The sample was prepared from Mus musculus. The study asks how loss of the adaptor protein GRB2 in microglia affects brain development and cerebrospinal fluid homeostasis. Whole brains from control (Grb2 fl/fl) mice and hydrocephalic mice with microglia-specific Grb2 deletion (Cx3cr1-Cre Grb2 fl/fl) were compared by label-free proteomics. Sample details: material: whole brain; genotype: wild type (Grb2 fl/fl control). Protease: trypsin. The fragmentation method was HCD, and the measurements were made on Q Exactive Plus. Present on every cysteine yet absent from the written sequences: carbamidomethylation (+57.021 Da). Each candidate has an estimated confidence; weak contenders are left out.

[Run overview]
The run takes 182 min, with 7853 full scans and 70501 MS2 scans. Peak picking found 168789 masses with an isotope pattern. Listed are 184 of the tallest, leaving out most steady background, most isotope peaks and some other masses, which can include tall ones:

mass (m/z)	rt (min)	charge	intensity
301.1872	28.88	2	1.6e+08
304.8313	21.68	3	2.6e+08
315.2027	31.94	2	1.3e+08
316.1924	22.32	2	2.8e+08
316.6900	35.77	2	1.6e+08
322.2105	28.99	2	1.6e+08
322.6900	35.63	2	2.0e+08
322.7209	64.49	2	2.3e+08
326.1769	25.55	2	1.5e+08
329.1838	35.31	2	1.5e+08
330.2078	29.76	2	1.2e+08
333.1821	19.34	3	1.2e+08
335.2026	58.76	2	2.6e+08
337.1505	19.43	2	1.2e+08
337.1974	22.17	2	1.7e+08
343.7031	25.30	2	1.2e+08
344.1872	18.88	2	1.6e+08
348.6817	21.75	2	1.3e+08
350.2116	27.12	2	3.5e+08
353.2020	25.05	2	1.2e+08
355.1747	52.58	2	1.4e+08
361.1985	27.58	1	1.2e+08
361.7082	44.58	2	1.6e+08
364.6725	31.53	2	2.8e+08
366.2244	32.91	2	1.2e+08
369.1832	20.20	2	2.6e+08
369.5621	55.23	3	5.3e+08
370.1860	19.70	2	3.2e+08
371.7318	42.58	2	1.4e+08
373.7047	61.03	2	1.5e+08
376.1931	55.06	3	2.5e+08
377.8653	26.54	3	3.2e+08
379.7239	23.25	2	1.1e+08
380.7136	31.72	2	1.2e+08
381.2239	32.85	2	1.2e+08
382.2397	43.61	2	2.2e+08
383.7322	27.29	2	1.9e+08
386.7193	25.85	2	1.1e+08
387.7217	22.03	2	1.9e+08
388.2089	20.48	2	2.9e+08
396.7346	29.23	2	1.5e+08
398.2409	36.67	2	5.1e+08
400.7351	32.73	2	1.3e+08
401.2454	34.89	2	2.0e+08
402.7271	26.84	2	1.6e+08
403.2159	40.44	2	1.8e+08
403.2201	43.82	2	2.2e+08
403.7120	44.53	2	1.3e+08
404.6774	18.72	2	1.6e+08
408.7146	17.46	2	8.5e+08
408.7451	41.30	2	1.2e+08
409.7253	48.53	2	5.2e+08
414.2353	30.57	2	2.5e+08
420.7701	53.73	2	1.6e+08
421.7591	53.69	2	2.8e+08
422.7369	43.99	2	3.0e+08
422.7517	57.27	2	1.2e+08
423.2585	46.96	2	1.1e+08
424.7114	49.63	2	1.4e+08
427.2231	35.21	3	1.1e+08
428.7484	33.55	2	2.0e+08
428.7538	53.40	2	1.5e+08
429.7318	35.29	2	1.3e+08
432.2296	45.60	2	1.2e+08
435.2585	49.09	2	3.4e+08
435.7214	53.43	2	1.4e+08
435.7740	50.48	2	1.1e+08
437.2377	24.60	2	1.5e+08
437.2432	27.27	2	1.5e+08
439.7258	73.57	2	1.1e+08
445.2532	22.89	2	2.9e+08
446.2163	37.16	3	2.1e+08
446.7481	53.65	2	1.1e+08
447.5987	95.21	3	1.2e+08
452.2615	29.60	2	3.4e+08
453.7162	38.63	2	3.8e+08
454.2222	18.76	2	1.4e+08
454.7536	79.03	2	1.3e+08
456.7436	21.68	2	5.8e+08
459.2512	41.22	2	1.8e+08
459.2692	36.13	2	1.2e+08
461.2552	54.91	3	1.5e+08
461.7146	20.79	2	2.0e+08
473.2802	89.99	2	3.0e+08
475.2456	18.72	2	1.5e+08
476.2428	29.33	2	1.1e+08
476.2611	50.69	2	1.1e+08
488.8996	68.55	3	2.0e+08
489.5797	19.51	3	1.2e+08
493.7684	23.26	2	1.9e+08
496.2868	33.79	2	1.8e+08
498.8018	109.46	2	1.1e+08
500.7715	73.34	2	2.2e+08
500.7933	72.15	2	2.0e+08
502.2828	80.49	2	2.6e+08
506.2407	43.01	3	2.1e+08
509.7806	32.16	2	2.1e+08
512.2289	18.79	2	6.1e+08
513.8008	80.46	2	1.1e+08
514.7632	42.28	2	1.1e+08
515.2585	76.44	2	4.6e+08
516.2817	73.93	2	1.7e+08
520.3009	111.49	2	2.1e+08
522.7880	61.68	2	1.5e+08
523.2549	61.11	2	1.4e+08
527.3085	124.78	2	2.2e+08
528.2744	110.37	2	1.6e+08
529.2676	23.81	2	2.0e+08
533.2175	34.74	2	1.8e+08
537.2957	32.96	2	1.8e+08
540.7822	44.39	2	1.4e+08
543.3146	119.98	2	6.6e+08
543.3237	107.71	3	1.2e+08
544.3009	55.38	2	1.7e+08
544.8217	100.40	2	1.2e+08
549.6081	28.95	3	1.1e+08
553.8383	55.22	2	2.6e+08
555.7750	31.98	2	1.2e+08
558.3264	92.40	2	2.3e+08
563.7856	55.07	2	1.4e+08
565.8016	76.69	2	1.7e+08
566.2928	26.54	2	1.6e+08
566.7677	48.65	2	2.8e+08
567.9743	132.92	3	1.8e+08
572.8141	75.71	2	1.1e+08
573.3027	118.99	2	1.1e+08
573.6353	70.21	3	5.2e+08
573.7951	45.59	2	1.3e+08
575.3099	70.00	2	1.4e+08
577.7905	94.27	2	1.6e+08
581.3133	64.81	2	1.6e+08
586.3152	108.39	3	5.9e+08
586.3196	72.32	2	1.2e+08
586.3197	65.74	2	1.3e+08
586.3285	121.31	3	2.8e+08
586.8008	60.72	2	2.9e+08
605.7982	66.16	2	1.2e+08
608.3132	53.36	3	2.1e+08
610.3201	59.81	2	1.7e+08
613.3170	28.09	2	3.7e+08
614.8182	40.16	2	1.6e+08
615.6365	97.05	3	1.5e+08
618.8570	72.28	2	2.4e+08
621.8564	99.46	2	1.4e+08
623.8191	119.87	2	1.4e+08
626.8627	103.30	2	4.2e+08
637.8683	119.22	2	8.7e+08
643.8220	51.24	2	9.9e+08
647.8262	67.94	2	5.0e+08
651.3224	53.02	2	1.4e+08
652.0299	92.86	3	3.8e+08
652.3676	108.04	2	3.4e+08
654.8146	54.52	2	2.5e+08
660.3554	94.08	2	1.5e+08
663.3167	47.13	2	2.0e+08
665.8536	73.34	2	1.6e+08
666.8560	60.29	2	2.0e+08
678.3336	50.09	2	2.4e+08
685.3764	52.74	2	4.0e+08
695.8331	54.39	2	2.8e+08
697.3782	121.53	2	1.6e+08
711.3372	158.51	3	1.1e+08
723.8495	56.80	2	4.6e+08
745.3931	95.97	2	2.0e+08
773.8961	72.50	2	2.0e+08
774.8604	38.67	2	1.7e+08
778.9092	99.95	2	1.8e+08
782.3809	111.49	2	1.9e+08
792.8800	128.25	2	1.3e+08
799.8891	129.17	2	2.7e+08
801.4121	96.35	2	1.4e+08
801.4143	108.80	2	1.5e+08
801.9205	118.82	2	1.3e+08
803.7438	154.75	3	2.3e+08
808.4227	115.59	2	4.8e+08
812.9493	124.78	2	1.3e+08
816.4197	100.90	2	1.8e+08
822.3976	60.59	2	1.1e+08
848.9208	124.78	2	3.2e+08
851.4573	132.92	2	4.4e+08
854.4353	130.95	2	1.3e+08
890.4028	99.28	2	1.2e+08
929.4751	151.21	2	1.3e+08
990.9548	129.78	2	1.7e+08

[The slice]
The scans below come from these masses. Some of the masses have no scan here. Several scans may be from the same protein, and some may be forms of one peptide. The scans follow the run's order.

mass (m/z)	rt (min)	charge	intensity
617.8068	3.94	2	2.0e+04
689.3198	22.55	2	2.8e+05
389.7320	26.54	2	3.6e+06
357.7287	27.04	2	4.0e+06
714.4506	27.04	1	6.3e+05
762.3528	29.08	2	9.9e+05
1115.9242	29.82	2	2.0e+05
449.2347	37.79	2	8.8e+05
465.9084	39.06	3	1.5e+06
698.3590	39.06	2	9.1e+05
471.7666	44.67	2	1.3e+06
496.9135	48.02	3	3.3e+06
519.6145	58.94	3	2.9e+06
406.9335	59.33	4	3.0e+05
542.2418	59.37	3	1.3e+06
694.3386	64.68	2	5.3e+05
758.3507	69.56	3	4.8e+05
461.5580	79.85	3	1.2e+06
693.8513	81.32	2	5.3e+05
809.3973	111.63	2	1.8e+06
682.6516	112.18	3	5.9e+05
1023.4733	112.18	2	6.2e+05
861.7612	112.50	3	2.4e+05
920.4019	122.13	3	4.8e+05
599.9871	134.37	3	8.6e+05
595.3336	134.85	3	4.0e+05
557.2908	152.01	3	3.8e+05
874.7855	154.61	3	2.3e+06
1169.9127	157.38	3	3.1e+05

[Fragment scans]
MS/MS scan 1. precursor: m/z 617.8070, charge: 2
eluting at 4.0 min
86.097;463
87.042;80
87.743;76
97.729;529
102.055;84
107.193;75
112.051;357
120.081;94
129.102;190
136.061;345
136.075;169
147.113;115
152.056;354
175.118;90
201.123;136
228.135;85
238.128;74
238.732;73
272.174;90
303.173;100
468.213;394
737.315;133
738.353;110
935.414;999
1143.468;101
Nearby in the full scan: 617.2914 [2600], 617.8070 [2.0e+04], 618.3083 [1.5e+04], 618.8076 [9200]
Top candidate: unidentified

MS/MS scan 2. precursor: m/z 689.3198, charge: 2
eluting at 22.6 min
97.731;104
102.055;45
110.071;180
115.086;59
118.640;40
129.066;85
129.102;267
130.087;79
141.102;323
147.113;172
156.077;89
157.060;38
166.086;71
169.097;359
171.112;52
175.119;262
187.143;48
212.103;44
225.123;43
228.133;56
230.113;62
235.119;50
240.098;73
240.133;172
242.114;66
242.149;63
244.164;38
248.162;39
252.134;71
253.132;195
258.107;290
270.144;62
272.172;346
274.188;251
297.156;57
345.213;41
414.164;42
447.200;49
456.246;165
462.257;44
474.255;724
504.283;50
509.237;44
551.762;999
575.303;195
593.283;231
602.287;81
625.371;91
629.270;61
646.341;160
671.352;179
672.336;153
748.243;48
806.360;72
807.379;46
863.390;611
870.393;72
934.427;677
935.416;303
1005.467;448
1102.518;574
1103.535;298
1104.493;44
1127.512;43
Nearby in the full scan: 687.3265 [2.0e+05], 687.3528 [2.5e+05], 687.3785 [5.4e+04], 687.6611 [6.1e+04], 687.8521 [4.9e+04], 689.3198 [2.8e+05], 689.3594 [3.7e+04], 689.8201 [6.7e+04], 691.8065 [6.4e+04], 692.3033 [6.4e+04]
Top candidate: SSTPAAGCATPTEK (very high)
Marked peaks:
102.06 imm E
129.07 int(AG)
129.10 y1-18
130.09 y1-17
141.10 int(PA-28)
147.11 y1
157.06 b2-18
169.10 int(PA)
240.13 int(PAA)
252.13 int(TPA-18)
258.11 b3-18
270.14 int(TPA)
297.16 int(PAAG)
456.25 y4-18
474.26 y4
551.76 y11^2
575.30 y5
593.28 y12-18^2
602.29 y12^2
646.34 y6
863.39 y8
934.43 y9
1005.47 y10
1102.52 y11

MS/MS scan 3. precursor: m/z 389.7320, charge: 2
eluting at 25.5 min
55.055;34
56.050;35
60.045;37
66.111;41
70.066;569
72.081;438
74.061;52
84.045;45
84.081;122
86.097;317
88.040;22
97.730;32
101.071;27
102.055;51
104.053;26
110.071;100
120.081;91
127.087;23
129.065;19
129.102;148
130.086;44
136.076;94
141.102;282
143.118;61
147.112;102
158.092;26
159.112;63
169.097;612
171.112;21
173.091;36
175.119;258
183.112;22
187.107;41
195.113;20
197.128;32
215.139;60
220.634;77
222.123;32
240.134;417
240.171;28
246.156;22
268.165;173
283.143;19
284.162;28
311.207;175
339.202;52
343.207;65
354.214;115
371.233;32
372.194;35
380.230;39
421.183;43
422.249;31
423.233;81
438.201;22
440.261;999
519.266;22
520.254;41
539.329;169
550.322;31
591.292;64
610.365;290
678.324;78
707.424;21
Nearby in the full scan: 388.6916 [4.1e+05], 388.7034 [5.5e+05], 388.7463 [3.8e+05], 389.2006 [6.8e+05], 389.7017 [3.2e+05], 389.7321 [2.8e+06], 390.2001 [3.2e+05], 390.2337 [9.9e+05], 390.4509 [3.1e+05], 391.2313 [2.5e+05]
Top candidate: APAVPPAR (very high)
Marked peaks:
70.07 imm P
72.08 imm V
141.10 a2
143.12 int(AV-28)
158.09 y1-17
169.10 b2
171.11 int(AV)
175.12 y1
195.11 int(PP)
197.13 int(VP)
220.63 y4^2
222.12 b3-18
240.13 b3
246.16 y2
268.17 int(PAV)
311.21 a4
339.20 b4
343.21 y3
354.21 y7^2
422.25 y4-18
423.23 y4-17
440.26 y4
539.33 y5
610.37 y6
707.42 y7

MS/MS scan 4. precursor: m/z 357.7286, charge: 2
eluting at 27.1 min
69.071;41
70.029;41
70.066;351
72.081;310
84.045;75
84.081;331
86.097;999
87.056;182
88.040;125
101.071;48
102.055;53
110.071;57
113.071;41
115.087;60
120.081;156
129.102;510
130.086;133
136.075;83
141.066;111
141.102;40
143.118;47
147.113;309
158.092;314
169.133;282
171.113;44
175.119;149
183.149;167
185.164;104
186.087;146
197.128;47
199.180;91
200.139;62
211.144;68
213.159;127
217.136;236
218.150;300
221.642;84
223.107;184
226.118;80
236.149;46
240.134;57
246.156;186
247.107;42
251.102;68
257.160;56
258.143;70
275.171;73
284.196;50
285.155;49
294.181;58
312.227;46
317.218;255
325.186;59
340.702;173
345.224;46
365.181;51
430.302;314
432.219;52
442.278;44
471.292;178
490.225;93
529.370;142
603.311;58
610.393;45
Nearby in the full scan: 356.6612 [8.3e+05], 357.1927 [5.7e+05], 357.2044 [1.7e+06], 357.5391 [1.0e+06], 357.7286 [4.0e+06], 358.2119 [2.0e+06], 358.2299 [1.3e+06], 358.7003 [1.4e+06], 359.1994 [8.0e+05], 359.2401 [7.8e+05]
Top candidate: NAVIVAK (very high)
Marked peaks:
72.08 imm V
84.08 imm K-17
86.10 imm L/I
87.06 a1
129.10 y1-18
130.09 y1-17
147.11 y1
158.09 a2
186.09 b2
200.14 y2-18
218.15 y2
257.16 a3
284.20 int(AVI)
285.16 b3
312.23 int(VIV)
317.22 y3
430.30 y4
529.37 y5

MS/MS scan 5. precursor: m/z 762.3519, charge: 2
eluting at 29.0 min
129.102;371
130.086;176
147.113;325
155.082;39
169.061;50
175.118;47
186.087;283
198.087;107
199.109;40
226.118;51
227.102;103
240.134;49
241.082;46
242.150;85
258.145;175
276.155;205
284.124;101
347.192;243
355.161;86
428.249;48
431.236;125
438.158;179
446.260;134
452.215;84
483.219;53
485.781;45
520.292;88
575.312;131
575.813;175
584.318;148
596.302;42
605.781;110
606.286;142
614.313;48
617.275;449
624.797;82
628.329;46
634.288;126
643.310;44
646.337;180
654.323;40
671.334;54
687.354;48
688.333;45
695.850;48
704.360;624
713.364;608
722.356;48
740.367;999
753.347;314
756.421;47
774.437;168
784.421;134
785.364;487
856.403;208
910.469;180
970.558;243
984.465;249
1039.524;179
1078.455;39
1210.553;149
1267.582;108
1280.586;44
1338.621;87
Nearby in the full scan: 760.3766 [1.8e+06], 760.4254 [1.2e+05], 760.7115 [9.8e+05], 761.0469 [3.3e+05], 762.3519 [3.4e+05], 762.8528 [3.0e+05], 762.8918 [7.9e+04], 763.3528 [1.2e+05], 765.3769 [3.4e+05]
Top candidate: GQAGPEGAAPAPEEDK (high); or GQAGPEGAAPAPEDEK (very low)
The peaks leave doubt about the order of one residue pair.
Marked peaks, taking the likeliest candidate:
129.10 y1-18
130.09 y1-17
147.11 y1
169.06 b2-17
186.09 b2
226.12 int(AGP)
240.13 int(AAP)
284.12 int(GPE)
355.16 int(AGPE)
605.78 y12^2
606.29 y12^2 iso1
617.28 y5
634.29 y13^2
753.35 precursor-18^2
785.36 y7
856.40 y8
984.47 y10
1210.55 y12
1267.58 y13
1338.62 y14

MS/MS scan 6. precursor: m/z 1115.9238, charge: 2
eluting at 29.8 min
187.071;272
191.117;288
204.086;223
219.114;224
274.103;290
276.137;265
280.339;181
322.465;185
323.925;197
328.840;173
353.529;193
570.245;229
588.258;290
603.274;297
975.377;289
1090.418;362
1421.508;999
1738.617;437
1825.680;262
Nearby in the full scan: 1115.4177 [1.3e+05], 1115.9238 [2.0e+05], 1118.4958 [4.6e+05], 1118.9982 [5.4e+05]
Top candidate: AFGESSTESDEDEEEGCSHK selected as M+1 (high)
Marked peaks:
187.07 int(GE)
191.12 a2
219.11 b2
274.10 int(GES)
276.14 b3
570.25 y5-18
588.26 y5
975.38 y8
1090.42 y9
1421.51 y12
1738.62 y15
1825.68 y16

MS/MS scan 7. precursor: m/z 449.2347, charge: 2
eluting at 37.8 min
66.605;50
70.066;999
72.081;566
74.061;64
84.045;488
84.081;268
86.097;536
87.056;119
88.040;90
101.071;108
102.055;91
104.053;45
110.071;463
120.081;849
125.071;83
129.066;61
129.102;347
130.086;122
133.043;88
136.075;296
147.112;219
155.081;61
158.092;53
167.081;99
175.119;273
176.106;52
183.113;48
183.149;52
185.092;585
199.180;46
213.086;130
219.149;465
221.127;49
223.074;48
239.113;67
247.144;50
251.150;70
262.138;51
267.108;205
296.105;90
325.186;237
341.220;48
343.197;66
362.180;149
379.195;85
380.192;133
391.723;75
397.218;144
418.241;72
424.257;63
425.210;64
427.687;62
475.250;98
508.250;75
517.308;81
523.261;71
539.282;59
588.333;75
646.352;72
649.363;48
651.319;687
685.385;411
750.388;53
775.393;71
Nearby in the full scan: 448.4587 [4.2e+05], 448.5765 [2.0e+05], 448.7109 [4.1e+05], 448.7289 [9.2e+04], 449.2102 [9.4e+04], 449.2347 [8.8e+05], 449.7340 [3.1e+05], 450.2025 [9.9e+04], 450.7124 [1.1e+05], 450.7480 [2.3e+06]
Top candidate: DPPLNVDK (moderate); or FVGAANYR (very low)
More than one sequence is compatible with the scan.
Marked peaks, taking the likeliest candidate:
70.07 imm P
72.08 imm V
84.08 imm K-17
86.10 imm L/I
87.06 imm N
88.04 a1
129.10 y1-18
130.09 y1-17
147.11 y1
185.09 a2
213.09 b2
262.14 y2
325.19 int(PLN)
343.20 y6^2
391.72 y7^2
424.26 int(PLNV)
475.25 y4
539.28 int(PLNVD)
588.33 y5
685.39 y6
Probably co-isolated: HELQANCYEEVKDR/4 at m/z 448.46, with y1 175.12, b2 267.11, b3 380.19, y3 418.24, b4 508.25, y4 517.31, y5 646.35, y6 775.39

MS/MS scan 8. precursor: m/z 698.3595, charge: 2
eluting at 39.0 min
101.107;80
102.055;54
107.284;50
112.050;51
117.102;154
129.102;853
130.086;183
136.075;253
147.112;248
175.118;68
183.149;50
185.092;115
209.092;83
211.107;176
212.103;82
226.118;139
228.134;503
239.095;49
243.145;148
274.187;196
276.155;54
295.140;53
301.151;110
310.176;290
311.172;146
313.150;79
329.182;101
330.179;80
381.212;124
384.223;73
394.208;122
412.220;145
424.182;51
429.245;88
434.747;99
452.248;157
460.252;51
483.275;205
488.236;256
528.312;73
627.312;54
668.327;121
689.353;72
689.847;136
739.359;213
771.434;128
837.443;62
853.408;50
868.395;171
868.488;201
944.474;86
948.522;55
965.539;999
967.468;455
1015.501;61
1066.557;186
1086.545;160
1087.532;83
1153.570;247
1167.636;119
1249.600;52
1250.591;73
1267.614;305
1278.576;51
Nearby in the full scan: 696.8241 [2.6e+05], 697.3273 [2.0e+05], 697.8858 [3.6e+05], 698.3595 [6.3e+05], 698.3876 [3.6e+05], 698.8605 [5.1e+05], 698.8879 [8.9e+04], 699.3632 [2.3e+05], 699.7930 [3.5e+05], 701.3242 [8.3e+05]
Top candidate: KNSVVEASEAAYK (very high)
Marked peaks:
101.11 a1
102.06 imm E
129.10 y1-18
130.09 y1-17
136.08 imm Y
147.11 y1
226.12 b2-17
243.15 b2
301.15 int(NSV)
310.18 y2
313.15 b3-17
329.18 b6^2
330.18 b3
381.21 y3
412.22 b4-17
429.25 b4
452.25 y4
528.31 b5
668.33 y6
689.35 precursor-18^2
689.85 precursor-17^2
739.36 y7
868.40 y8
944.47 b9
967.47 y9
1015.50 b10
1086.55 b11
1153.57 y11
1249.60 b12
1250.59 y12-17
1267.61 y12
Probably co-isolated: VQTTPPPTIQGQK/2 at m/z 697.89, with b2 228.13, y4 460.25, y7 771.43, y8 868.49, y9 965.54, y11 1167.64

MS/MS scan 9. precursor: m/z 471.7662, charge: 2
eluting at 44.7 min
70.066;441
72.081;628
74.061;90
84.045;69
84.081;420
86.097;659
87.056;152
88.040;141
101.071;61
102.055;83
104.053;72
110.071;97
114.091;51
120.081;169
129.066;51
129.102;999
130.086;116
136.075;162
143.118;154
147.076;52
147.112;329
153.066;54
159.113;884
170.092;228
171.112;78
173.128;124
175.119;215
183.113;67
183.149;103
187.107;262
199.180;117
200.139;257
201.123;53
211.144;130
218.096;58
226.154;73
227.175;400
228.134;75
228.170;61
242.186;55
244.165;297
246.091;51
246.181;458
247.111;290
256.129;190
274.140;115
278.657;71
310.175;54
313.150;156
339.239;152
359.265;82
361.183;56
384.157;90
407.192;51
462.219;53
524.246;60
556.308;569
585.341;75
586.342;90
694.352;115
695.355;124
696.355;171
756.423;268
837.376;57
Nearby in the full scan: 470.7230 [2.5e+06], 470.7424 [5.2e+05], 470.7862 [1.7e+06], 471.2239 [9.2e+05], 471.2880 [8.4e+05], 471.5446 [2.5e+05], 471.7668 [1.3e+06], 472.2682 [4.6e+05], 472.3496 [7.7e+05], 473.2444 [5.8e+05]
Top candidate: SVSIPSGAPK (very high)
Marked peaks:
70.07 imm P
72.08 imm V
84.08 imm K-17
86.10 imm L/I
101.07 int(GA-28)
129.07 int(GA)
129.10 y1-18
130.09 y1-17
147.11 y1
159.11 a2
173.13 int(SI-28)
183.11 int(SI-18)
183.15 int(IP-28)
187.11 b2
201.12 int(SI)
211.14 int(IP)
226.15 y2-18
244.17 y2
256.13 b3-18
274.14 b3
278.66 y6^2
313.15 int(PSGA)
556.31 y6
756.42 y8

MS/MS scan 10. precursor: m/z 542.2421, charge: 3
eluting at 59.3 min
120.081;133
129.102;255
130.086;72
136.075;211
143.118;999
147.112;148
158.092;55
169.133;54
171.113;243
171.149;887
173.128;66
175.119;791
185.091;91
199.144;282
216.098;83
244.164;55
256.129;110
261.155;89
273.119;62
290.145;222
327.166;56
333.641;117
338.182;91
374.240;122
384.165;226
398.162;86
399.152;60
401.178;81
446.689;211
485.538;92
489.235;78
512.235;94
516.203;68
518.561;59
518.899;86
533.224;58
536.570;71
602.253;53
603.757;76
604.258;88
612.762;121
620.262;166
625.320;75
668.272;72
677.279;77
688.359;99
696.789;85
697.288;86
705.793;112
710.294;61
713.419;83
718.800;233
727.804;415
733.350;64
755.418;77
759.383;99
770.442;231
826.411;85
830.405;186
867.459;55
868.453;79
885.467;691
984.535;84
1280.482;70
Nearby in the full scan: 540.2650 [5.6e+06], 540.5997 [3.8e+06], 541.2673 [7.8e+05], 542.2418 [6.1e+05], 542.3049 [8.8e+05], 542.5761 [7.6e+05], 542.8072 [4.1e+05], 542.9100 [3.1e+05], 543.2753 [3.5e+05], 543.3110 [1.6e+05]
Top candidate: AVTELNEPLSNEDR and a calcium ion in place of two protons (+37.947 Da), position not fixed by the fragments (high)
Marked peaks:
143.12 a2
158.09 y1-17
171.11 b2
175.12 y1
244.16 a3
273.12 y2-17
290.15 y2
401.18 y3-18
485.54 y12^3
516.20 y4-17
518.56 y13^3
518.90 y13^3 iso1
533.22 y4
536.57 precursor-17^3
602.25 y5-18
603.76 y10-18^2
604.26 y10-18^2 iso1
612.76 y10^2
620.26 y5
668.27 y11-18^2
677.28 y11^2
718.80 y12-18^2
727.80 y12^2
733.35 y6
830.41 y7

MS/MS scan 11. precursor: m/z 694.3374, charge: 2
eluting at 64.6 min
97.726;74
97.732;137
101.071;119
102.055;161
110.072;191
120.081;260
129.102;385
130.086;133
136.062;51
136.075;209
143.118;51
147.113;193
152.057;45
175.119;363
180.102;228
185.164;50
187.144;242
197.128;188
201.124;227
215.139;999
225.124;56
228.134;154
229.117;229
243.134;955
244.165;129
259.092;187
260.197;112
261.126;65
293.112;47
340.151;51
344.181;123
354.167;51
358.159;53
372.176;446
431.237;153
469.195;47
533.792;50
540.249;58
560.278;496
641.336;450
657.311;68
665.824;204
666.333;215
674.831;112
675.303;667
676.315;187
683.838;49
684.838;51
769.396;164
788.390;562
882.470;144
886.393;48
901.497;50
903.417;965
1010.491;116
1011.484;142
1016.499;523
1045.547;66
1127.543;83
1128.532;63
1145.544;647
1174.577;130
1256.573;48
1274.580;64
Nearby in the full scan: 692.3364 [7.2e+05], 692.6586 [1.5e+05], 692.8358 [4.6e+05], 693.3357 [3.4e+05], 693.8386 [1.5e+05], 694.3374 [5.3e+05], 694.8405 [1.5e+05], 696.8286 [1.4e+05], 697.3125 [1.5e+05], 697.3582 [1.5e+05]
Top candidate: LEELDLDEQQR (very high)
Marked peaks:
101.07 imm Q
102.06 imm E
175.12 y1
201.12 int(LD-28)
215.14 a2
225.12 b2-18
229.12 int(LD)
243.13 b2
259.09 int(EE)
340.15 int(ELD-18)
344.18 a3
354.17 b3-18
358.16 int(ELD)
372.18 b3
431.24 y3
560.28 y4
675.30 y5
788.39 y6
886.39 y7-17
903.42 y7
1016.50 y8
1145.54 y9
1256.57 y10-18
1274.58 y10

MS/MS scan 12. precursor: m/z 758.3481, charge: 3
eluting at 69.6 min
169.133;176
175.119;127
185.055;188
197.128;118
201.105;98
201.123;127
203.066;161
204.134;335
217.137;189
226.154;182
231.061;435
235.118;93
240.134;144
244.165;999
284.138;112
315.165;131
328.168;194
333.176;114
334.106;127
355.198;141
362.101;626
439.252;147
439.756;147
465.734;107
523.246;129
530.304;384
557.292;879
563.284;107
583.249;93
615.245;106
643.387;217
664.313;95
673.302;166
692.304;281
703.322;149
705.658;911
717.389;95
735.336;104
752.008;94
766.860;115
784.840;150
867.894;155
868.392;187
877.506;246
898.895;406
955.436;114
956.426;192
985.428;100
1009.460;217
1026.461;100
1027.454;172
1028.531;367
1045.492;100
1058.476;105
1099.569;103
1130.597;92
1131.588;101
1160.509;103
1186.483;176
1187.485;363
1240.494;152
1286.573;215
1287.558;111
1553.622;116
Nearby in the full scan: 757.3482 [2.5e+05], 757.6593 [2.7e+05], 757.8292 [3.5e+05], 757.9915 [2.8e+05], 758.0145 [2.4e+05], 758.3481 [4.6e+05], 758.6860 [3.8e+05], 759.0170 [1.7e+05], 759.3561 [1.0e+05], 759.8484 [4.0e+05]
Top candidate: GTPPWSDGLTTDDSERPQEGK (high)
Marked peaks:
204.13 y2
315.17 y3-18
333.18 y3
465.73 y8^2
523.25 y9^2
673.30 y12-17^2
705.66 y19^3
766.86 y14^2
867.89 y16^2
868.39 y16^2 iso1
1009.46 y18^2
1026.46 b19-18^2
1045.49 y9
1160.51 y10

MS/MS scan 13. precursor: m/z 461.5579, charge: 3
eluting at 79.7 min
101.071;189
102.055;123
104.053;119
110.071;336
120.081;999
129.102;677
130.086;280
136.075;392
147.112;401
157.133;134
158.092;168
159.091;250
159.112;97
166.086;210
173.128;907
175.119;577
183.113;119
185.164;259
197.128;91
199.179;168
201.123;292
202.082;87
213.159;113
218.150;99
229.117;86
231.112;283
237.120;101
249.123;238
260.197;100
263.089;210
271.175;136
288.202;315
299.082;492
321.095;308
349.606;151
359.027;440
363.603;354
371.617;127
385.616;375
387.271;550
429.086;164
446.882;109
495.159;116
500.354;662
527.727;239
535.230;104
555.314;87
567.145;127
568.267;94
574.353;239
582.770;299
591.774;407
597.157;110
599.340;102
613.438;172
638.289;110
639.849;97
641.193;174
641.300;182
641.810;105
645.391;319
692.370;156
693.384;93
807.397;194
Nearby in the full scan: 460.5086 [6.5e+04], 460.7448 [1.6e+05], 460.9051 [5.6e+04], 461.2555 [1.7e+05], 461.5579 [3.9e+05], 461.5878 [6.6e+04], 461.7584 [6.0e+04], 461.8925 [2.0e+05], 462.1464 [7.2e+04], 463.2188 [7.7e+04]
Top candidate: TSGNQDEILVIR with a calcium ion in place of two protons (+37.947 Da); the site is not settled (high)
Marked peaks:
101.07 imm Q
102.06 imm E
158.09 y1-17
175.12 y1
271.18 y2-17
288.20 y2
387.27 y3
500.35 y4
613.44 y5

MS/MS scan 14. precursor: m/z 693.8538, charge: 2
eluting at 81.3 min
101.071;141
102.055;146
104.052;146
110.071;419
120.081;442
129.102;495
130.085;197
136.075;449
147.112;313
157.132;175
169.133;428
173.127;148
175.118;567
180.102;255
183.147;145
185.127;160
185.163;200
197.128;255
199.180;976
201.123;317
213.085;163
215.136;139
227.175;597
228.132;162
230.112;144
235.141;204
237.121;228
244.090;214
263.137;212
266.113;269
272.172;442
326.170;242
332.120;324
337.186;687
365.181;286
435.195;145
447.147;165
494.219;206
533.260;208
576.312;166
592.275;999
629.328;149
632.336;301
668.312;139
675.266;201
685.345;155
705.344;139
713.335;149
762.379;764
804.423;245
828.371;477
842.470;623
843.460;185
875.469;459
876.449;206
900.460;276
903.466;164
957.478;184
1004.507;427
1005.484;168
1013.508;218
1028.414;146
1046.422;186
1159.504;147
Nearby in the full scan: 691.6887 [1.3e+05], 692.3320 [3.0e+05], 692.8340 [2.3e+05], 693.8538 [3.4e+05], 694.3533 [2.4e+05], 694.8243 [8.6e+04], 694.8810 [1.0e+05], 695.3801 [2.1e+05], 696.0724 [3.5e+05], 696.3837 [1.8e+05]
Top candidate: EGPVEIGLPCSTK (very high)
Marked peaks:
102.06 a1
129.10 y1-18
130.09 y1-17
147.11 y1
266.11 b3-18
326.17 int(PVE)
365.18 b4-18
494.22 b5-18
592.28 y5
629.33 y12^2
762.38 y7
875.47 y8
1004.51 y9

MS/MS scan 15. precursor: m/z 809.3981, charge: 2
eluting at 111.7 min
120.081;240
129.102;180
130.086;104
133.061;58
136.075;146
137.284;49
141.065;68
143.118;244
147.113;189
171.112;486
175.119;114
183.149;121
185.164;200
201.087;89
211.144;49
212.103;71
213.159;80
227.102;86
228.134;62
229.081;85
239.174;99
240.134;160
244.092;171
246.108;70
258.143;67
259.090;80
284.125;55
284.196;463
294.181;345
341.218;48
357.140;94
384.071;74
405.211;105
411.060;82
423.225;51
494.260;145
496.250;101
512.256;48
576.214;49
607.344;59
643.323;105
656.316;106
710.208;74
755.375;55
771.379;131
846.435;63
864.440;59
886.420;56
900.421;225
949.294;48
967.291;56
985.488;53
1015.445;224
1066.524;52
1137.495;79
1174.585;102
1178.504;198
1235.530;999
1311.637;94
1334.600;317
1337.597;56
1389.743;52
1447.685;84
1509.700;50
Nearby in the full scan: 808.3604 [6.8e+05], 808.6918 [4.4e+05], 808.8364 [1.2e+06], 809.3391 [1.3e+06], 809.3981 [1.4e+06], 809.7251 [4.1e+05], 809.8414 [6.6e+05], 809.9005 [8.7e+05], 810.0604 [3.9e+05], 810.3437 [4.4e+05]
Top candidate: AVLVGYDEQFSFSR (very high)
Marked peaks:
120.08 imm F
136.08 imm Y
143.12 a2
171.11 b2
175.12 y1
185.16 int(VL-28)
213.16 int(VL)
284.20 b3
496.25 y4
643.32 y5
771.38 y6
900.42 y7
1015.45 y8
1178.50 y9
1235.53 y10
1334.60 y11
1447.69 y12

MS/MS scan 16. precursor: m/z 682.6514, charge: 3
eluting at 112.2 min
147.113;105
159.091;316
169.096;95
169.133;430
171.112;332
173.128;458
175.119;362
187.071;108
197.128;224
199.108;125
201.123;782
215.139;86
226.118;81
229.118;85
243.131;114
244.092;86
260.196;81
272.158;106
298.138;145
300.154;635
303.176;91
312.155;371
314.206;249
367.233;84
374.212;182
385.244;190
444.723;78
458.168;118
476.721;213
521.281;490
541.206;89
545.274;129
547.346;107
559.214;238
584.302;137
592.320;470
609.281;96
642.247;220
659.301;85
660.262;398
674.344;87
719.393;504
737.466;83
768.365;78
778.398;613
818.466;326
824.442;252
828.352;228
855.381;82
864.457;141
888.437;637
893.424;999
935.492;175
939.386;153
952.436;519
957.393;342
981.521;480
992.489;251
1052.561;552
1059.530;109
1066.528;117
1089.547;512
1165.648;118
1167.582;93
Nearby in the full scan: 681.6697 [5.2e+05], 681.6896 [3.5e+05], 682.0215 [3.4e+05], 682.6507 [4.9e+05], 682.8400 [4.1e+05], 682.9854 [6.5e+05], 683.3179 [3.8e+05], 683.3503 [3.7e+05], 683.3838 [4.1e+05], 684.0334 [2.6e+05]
Top candidate: TPCAETPAEPVDWAFAQR (very high)
Marked peaks:
159.09 imm W
169.10 int(PA)
169.13 int(PV-28)
171.11 a2
175.12 y1
197.13 int(PV)
199.11 b2
298.14 int(PAE)
303.18 y2
312.16 int(PVD)
374.21 y3
458.17 int(PCAE)
521.28 y4
541.21 b5-18
545.27 y9^2
559.21 b5
592.32 y5
642.25 b6-18
660.26 b6
778.40 y6
828.35 b8
893.42 y7
939.39 b9-18
957.39 b9
992.49 y8
1089.55 y9

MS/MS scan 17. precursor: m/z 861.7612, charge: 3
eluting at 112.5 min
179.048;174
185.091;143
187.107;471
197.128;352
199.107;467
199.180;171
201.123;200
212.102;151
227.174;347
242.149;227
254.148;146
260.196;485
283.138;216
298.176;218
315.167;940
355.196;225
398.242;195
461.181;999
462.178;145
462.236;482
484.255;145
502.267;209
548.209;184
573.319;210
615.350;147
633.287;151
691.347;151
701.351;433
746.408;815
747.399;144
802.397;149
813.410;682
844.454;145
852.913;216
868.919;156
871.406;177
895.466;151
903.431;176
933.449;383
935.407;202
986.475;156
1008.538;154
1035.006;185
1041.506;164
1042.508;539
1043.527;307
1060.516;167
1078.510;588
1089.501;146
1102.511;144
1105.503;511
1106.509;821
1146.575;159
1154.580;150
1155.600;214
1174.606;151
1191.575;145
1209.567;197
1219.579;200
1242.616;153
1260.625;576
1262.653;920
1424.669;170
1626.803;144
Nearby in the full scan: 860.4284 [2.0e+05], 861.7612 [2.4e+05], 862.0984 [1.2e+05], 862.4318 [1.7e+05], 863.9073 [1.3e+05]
Top candidate: SVQLSWQEPEHPNGVITEYEIK (high)
Marked peaks:
187.11 b2
260.20 y2
315.17 b3
691.35 y12-18^2
701.35 b6
813.41 y14^2
868.92 y15-18^2
895.47 y7
933.45 y16-17^2
1035.01 y17^2
1078.51 y18^2
1089.50 b19-17^2
1262.65 y11

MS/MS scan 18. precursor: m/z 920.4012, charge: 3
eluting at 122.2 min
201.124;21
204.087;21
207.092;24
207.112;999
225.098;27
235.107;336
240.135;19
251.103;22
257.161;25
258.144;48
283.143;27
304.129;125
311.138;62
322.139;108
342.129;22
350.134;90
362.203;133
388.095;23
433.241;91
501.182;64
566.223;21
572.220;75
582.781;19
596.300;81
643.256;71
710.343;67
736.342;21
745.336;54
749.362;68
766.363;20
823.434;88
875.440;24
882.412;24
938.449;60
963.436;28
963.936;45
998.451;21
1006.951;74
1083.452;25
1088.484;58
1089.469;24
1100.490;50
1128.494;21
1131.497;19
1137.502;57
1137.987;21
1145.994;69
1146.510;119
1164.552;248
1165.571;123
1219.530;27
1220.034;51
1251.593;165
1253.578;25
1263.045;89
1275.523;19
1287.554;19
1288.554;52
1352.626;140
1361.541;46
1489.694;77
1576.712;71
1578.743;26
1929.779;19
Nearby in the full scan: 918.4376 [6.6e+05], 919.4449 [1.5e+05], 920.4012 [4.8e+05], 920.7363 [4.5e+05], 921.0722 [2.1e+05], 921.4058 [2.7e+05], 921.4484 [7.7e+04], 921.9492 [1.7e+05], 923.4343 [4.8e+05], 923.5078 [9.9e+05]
Top candidate: SFSFDYSYWSHTSPEDINYASQK (very high)
Marked peaks:
207.11 a2
225.10 int(SH)
235.11 b2
251.10 int(YS)
257.16 y2-18
258.14 y2-17
304.13 b3-18
322.14 b3
342.13 int(PED)
350.13 int(SFD)
362.20 y3
433.24 y4
566.22 b5-18
582.78 y10^2
596.30 y5
710.34 y6
736.34 y13-18^2
823.43 y7
938.45 y8
963.44 y16^2
963.94 y16^2 iso1
998.45 y17-17^2
1006.95 y17^2
1088.48 y18^2
1145.99 y19^2
1164.55 y10
1219.53 y20^2
1220.03 y20^2 iso1
1251.59 y11
1263.05 y21^2
1352.63 y12
1489.69 y13
1576.71 y14

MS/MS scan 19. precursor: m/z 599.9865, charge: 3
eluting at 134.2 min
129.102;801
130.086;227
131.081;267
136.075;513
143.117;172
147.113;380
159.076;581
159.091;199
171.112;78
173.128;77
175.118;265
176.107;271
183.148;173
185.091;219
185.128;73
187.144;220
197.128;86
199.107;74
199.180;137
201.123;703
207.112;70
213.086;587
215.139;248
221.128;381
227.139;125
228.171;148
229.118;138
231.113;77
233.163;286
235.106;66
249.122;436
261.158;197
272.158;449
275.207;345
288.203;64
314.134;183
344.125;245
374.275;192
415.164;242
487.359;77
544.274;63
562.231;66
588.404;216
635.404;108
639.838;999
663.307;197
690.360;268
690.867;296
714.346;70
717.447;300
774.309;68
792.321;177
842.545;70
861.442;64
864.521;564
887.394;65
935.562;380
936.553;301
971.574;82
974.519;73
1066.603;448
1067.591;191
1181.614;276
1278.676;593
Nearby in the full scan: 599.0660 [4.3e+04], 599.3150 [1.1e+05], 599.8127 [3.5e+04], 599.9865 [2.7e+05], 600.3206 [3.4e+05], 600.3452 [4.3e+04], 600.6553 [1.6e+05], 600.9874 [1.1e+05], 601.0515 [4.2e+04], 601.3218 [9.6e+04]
Top candidate: TGLFTPDMAFETIVKK (very high)
Marked peaks:
129.10 y1-18
130.09 y1-17
131.08 a2
143.12 int(GL-28)
147.11 y1
159.08 b2
171.11 int(GL)
185.09 int(PD-28)
187.14 int(TI-28)
197.13 int(TI-18)
199.11 int(TP)
213.09 int(PD)
215.14 int(TI)
221.13 int(FT-28)
228.17 int(VK)
231.11 int(FT-18)
233.16 int(LF-28)
249.12 int(FT)
261.16 int(LF)
272.16 b3
275.21 y2
314.13 int(TPD)
344.13 int(PDM)
374.28 y3
415.16 int(PDMA)
487.36 y4
562.23 int(PDMAF)
588.40 y5
639.84 y11^2
690.36 y12^2
690.87 y12^2 iso1
714.35 b7-18
717.45 y6
864.52 y7
935.56 y8
1066.60 y9
1181.61 y10
1278.68 y11

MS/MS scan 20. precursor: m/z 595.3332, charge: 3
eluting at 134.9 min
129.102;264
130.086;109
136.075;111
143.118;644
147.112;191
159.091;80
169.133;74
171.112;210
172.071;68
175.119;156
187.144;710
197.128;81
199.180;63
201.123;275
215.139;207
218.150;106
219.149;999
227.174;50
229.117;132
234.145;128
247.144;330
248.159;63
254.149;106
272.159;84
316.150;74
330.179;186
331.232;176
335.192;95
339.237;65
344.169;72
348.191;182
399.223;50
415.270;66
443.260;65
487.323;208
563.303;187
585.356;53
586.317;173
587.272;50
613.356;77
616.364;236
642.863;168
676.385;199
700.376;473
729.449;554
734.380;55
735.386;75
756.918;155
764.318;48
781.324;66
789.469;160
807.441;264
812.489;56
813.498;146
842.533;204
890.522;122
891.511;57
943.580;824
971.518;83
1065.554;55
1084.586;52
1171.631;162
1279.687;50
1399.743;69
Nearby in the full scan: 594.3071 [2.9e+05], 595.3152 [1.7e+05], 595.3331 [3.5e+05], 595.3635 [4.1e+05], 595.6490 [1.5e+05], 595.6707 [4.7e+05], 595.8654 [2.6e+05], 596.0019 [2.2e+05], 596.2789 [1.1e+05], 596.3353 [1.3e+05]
Top candidate: no reliable match
Several fragments fit a peptide of similar m/z: FVTILEGVLAK/2 at m/z 595.36, with y1 147.11, y2 218.15, b2 247.14, y3 331.23, b3 348.19, y5 487.32, y6 616.36, y7 729.45, y8 842.53, y9 943.58

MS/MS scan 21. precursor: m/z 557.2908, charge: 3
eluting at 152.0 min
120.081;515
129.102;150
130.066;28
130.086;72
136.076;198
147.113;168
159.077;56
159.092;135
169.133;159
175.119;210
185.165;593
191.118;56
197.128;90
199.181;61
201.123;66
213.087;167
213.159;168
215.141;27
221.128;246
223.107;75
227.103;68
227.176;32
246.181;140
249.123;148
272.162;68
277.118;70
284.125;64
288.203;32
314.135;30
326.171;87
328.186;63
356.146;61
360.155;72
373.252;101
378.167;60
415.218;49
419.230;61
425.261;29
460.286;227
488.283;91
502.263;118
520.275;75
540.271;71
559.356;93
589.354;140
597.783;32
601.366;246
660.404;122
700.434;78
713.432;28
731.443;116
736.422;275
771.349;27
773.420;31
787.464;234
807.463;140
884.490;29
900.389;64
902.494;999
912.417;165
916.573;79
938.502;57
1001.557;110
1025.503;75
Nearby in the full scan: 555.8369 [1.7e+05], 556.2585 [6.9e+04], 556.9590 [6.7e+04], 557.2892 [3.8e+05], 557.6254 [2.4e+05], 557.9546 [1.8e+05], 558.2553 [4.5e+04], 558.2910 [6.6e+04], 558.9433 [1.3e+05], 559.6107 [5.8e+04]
Compared with scan 19, this peptide measures about 128.09 Da lighter. The peaks in common include that scan's b2, b3 and y1. Moved by the same mass: scan 19's y3 to 246.18 (y2 here), y6 to 589.35 (y5 here), y7 to 736.42 (y6 here), y8 to 807.46 (y7 here), y9 to 938.50 (y8 here).
Top candidate: TGLFTPDMAFETIVK (very high)
Marked peaks:
120.08 imm F
129.10 y1-18
130.09 y1-17
147.11 y1
159.08 b2
246.18 y2
272.16 b3
314.14 int(TPD)
360.16 int(FET-18)
378.17 int(FET)
419.23 b4
502.26 b5-18
520.28 b5
589.35 y5
736.42 y6
807.46 y7
938.50 y8

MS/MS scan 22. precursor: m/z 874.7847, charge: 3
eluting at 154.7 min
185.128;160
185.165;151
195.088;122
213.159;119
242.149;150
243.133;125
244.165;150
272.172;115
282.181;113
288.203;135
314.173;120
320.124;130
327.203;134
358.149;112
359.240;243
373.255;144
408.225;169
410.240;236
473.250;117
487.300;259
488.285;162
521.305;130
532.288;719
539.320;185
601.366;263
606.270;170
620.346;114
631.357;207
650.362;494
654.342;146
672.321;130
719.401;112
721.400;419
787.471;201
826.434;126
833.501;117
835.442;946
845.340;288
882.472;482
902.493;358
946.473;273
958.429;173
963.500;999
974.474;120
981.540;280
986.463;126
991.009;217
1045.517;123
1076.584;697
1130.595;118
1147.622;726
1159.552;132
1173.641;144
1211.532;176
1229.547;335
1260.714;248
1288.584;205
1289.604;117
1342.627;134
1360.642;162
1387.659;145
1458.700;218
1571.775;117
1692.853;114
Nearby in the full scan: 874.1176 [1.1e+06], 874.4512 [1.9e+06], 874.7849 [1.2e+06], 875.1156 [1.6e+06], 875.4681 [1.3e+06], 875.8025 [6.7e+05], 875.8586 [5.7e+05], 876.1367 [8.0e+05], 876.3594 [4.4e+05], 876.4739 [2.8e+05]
Top candidate: AALEAWPALQIAVENGFGGVHSQEK (high)
Marked peaks:
991.01 y19^2
1045.52 y10
1147.62 b11-17
1159.55 y11
1288.58 y12
1387.66 y13
1458.70 y14
1571.78 y15

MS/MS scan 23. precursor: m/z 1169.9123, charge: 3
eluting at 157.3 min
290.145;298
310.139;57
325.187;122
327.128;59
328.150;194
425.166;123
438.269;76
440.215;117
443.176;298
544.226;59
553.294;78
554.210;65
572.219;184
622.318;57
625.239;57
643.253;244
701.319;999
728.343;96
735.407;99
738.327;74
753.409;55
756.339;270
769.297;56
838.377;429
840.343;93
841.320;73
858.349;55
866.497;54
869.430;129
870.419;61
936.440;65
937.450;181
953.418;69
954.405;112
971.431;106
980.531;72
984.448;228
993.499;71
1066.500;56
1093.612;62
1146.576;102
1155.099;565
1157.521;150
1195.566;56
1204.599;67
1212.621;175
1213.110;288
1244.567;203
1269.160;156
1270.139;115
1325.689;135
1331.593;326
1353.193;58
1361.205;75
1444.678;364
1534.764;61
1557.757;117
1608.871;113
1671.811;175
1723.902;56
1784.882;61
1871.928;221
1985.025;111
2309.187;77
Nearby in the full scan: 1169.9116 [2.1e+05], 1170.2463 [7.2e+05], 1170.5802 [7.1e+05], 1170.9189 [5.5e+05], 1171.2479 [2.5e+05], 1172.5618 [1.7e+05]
Top candidate: NTPETDEALIDPNILSLNILSSGYVHPAQDDR (very high)
Marked peaks:
290.15 y2
310.14 int(TPE-18)
325.19 int(PNI)
327.13 int(DPN)
328.15 int(TPE)
425.17 b4-17
438.27 int(PNIL)
440.22 int(IDPN)
443.18 int(PETD)
572.22 int(PETDE)
643.25 int(PETDEA)
701.32 y6
769.30 b7-18
838.38 y7
840.34 b8-18
841.32 b8-17
858.35 b8
937.45 y8
953.42 b9-18
954.41 b9-17
971.43 b9
1066.50 b10-18
1146.58 y21-17^2
1155.10 y21^2
1157.52 y10
1212.62 y22^2
1244.57 y11
1269.16 y23^2
1325.69 y24^2
1331.59 y12
1361.21 y25^2
1444.68 y13
1557.76 y14
1671.81 y15
1784.88 y16
1871.93 y17
1985.03 y18
2309.19 y21

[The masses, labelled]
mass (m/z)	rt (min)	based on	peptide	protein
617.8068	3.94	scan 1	unlabelled	-
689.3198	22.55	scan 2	SSTPAAGCATPTEK	Nr3c1
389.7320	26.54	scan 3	APAVPPAR	Dnm1
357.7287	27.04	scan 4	NAVIVAK	Prpsap1 (or a close relative)
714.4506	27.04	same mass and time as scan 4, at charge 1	NAVIVAK	Prpsap1 (or a close relative)
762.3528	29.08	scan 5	GQAGPEGAAPAPEEDK	Hyou1
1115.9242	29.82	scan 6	AFGESSTESDEDEEEGCSHK selected as M+1	Ppp1r11
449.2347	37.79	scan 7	DPPLNVDK (uncertain)	-
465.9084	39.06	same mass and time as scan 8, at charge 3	KNSVVEASEAAYK	Ywhah
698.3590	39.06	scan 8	KNSVVEASEAAYK	Ywhah
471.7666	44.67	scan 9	SVSIPSGAPK	Gspt2
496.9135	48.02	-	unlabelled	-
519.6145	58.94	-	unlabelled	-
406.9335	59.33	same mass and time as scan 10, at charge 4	AVTELNEPLSNEDR plus a calcium ion in place of two protons (+37.947 Da), site not determined	Ywhah
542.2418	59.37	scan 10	AVTELNEPLSNEDR + a calcium ion in place of two protons (+37.947 Da) (site open)	Ywhah
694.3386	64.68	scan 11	LEELDLDEQQR	Map2k2
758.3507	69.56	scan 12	GTPPWSDGLTTDDSERPQEGK	Rabl6
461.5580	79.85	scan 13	TSGNQDEILVIR with a calcium ion in place of two protons (+37.947 Da); the site is not settled	Dnm1
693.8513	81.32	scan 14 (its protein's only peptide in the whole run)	EGPVEIGLPCSTK	Prkcq (rests on one peptide)
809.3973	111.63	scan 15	AVLVGYDEQFSFSR	Pdxp
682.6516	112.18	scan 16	TPCAETPAEPVDWAFAQR	Kif1a
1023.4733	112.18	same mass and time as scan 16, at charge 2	TPCAETPAEPVDWAFAQR	Kif1a
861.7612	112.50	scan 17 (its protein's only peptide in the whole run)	SVQLSWQEPEHPNGVITEYEIK	Epha7 (rests on one peptide)
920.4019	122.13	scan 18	SFSFDYSYWSHTSPEDINYASQK	Kif1a
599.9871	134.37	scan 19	TGLFTPDMAFETIVKK	Dnm1
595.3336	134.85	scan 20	unlabelled	-
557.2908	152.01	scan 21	TGLFTPDMAFETIVK	Dnm1
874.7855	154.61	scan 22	AALEAWPALQIAVENGFGGVHSQEK	Tsr2
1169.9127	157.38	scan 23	NTPETDEALIDPNILSLNILSSGYVHPAQDDR	Kif1a

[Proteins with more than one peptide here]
- Scans 3, 13, 19 and 21: 4 peptides of Dynamin-1 (Dnm1, P39053). These scans cover residues 400-415, 511-522 and 785-792 of its 867 residues.
- Scans 8 and 10: 2 peptides of 14-3-3 protein eta (Ywhah, P68510). These scans cover residues 29-42 and 143-155 of its 246 residues.
- Scans 16, 18 and 23: 3 peptides of Kinesin-like protein KIF1A (Kif1a, P33173). These scans cover residues 49-71, 607-624 and 1201-1232 of its 1695 residues.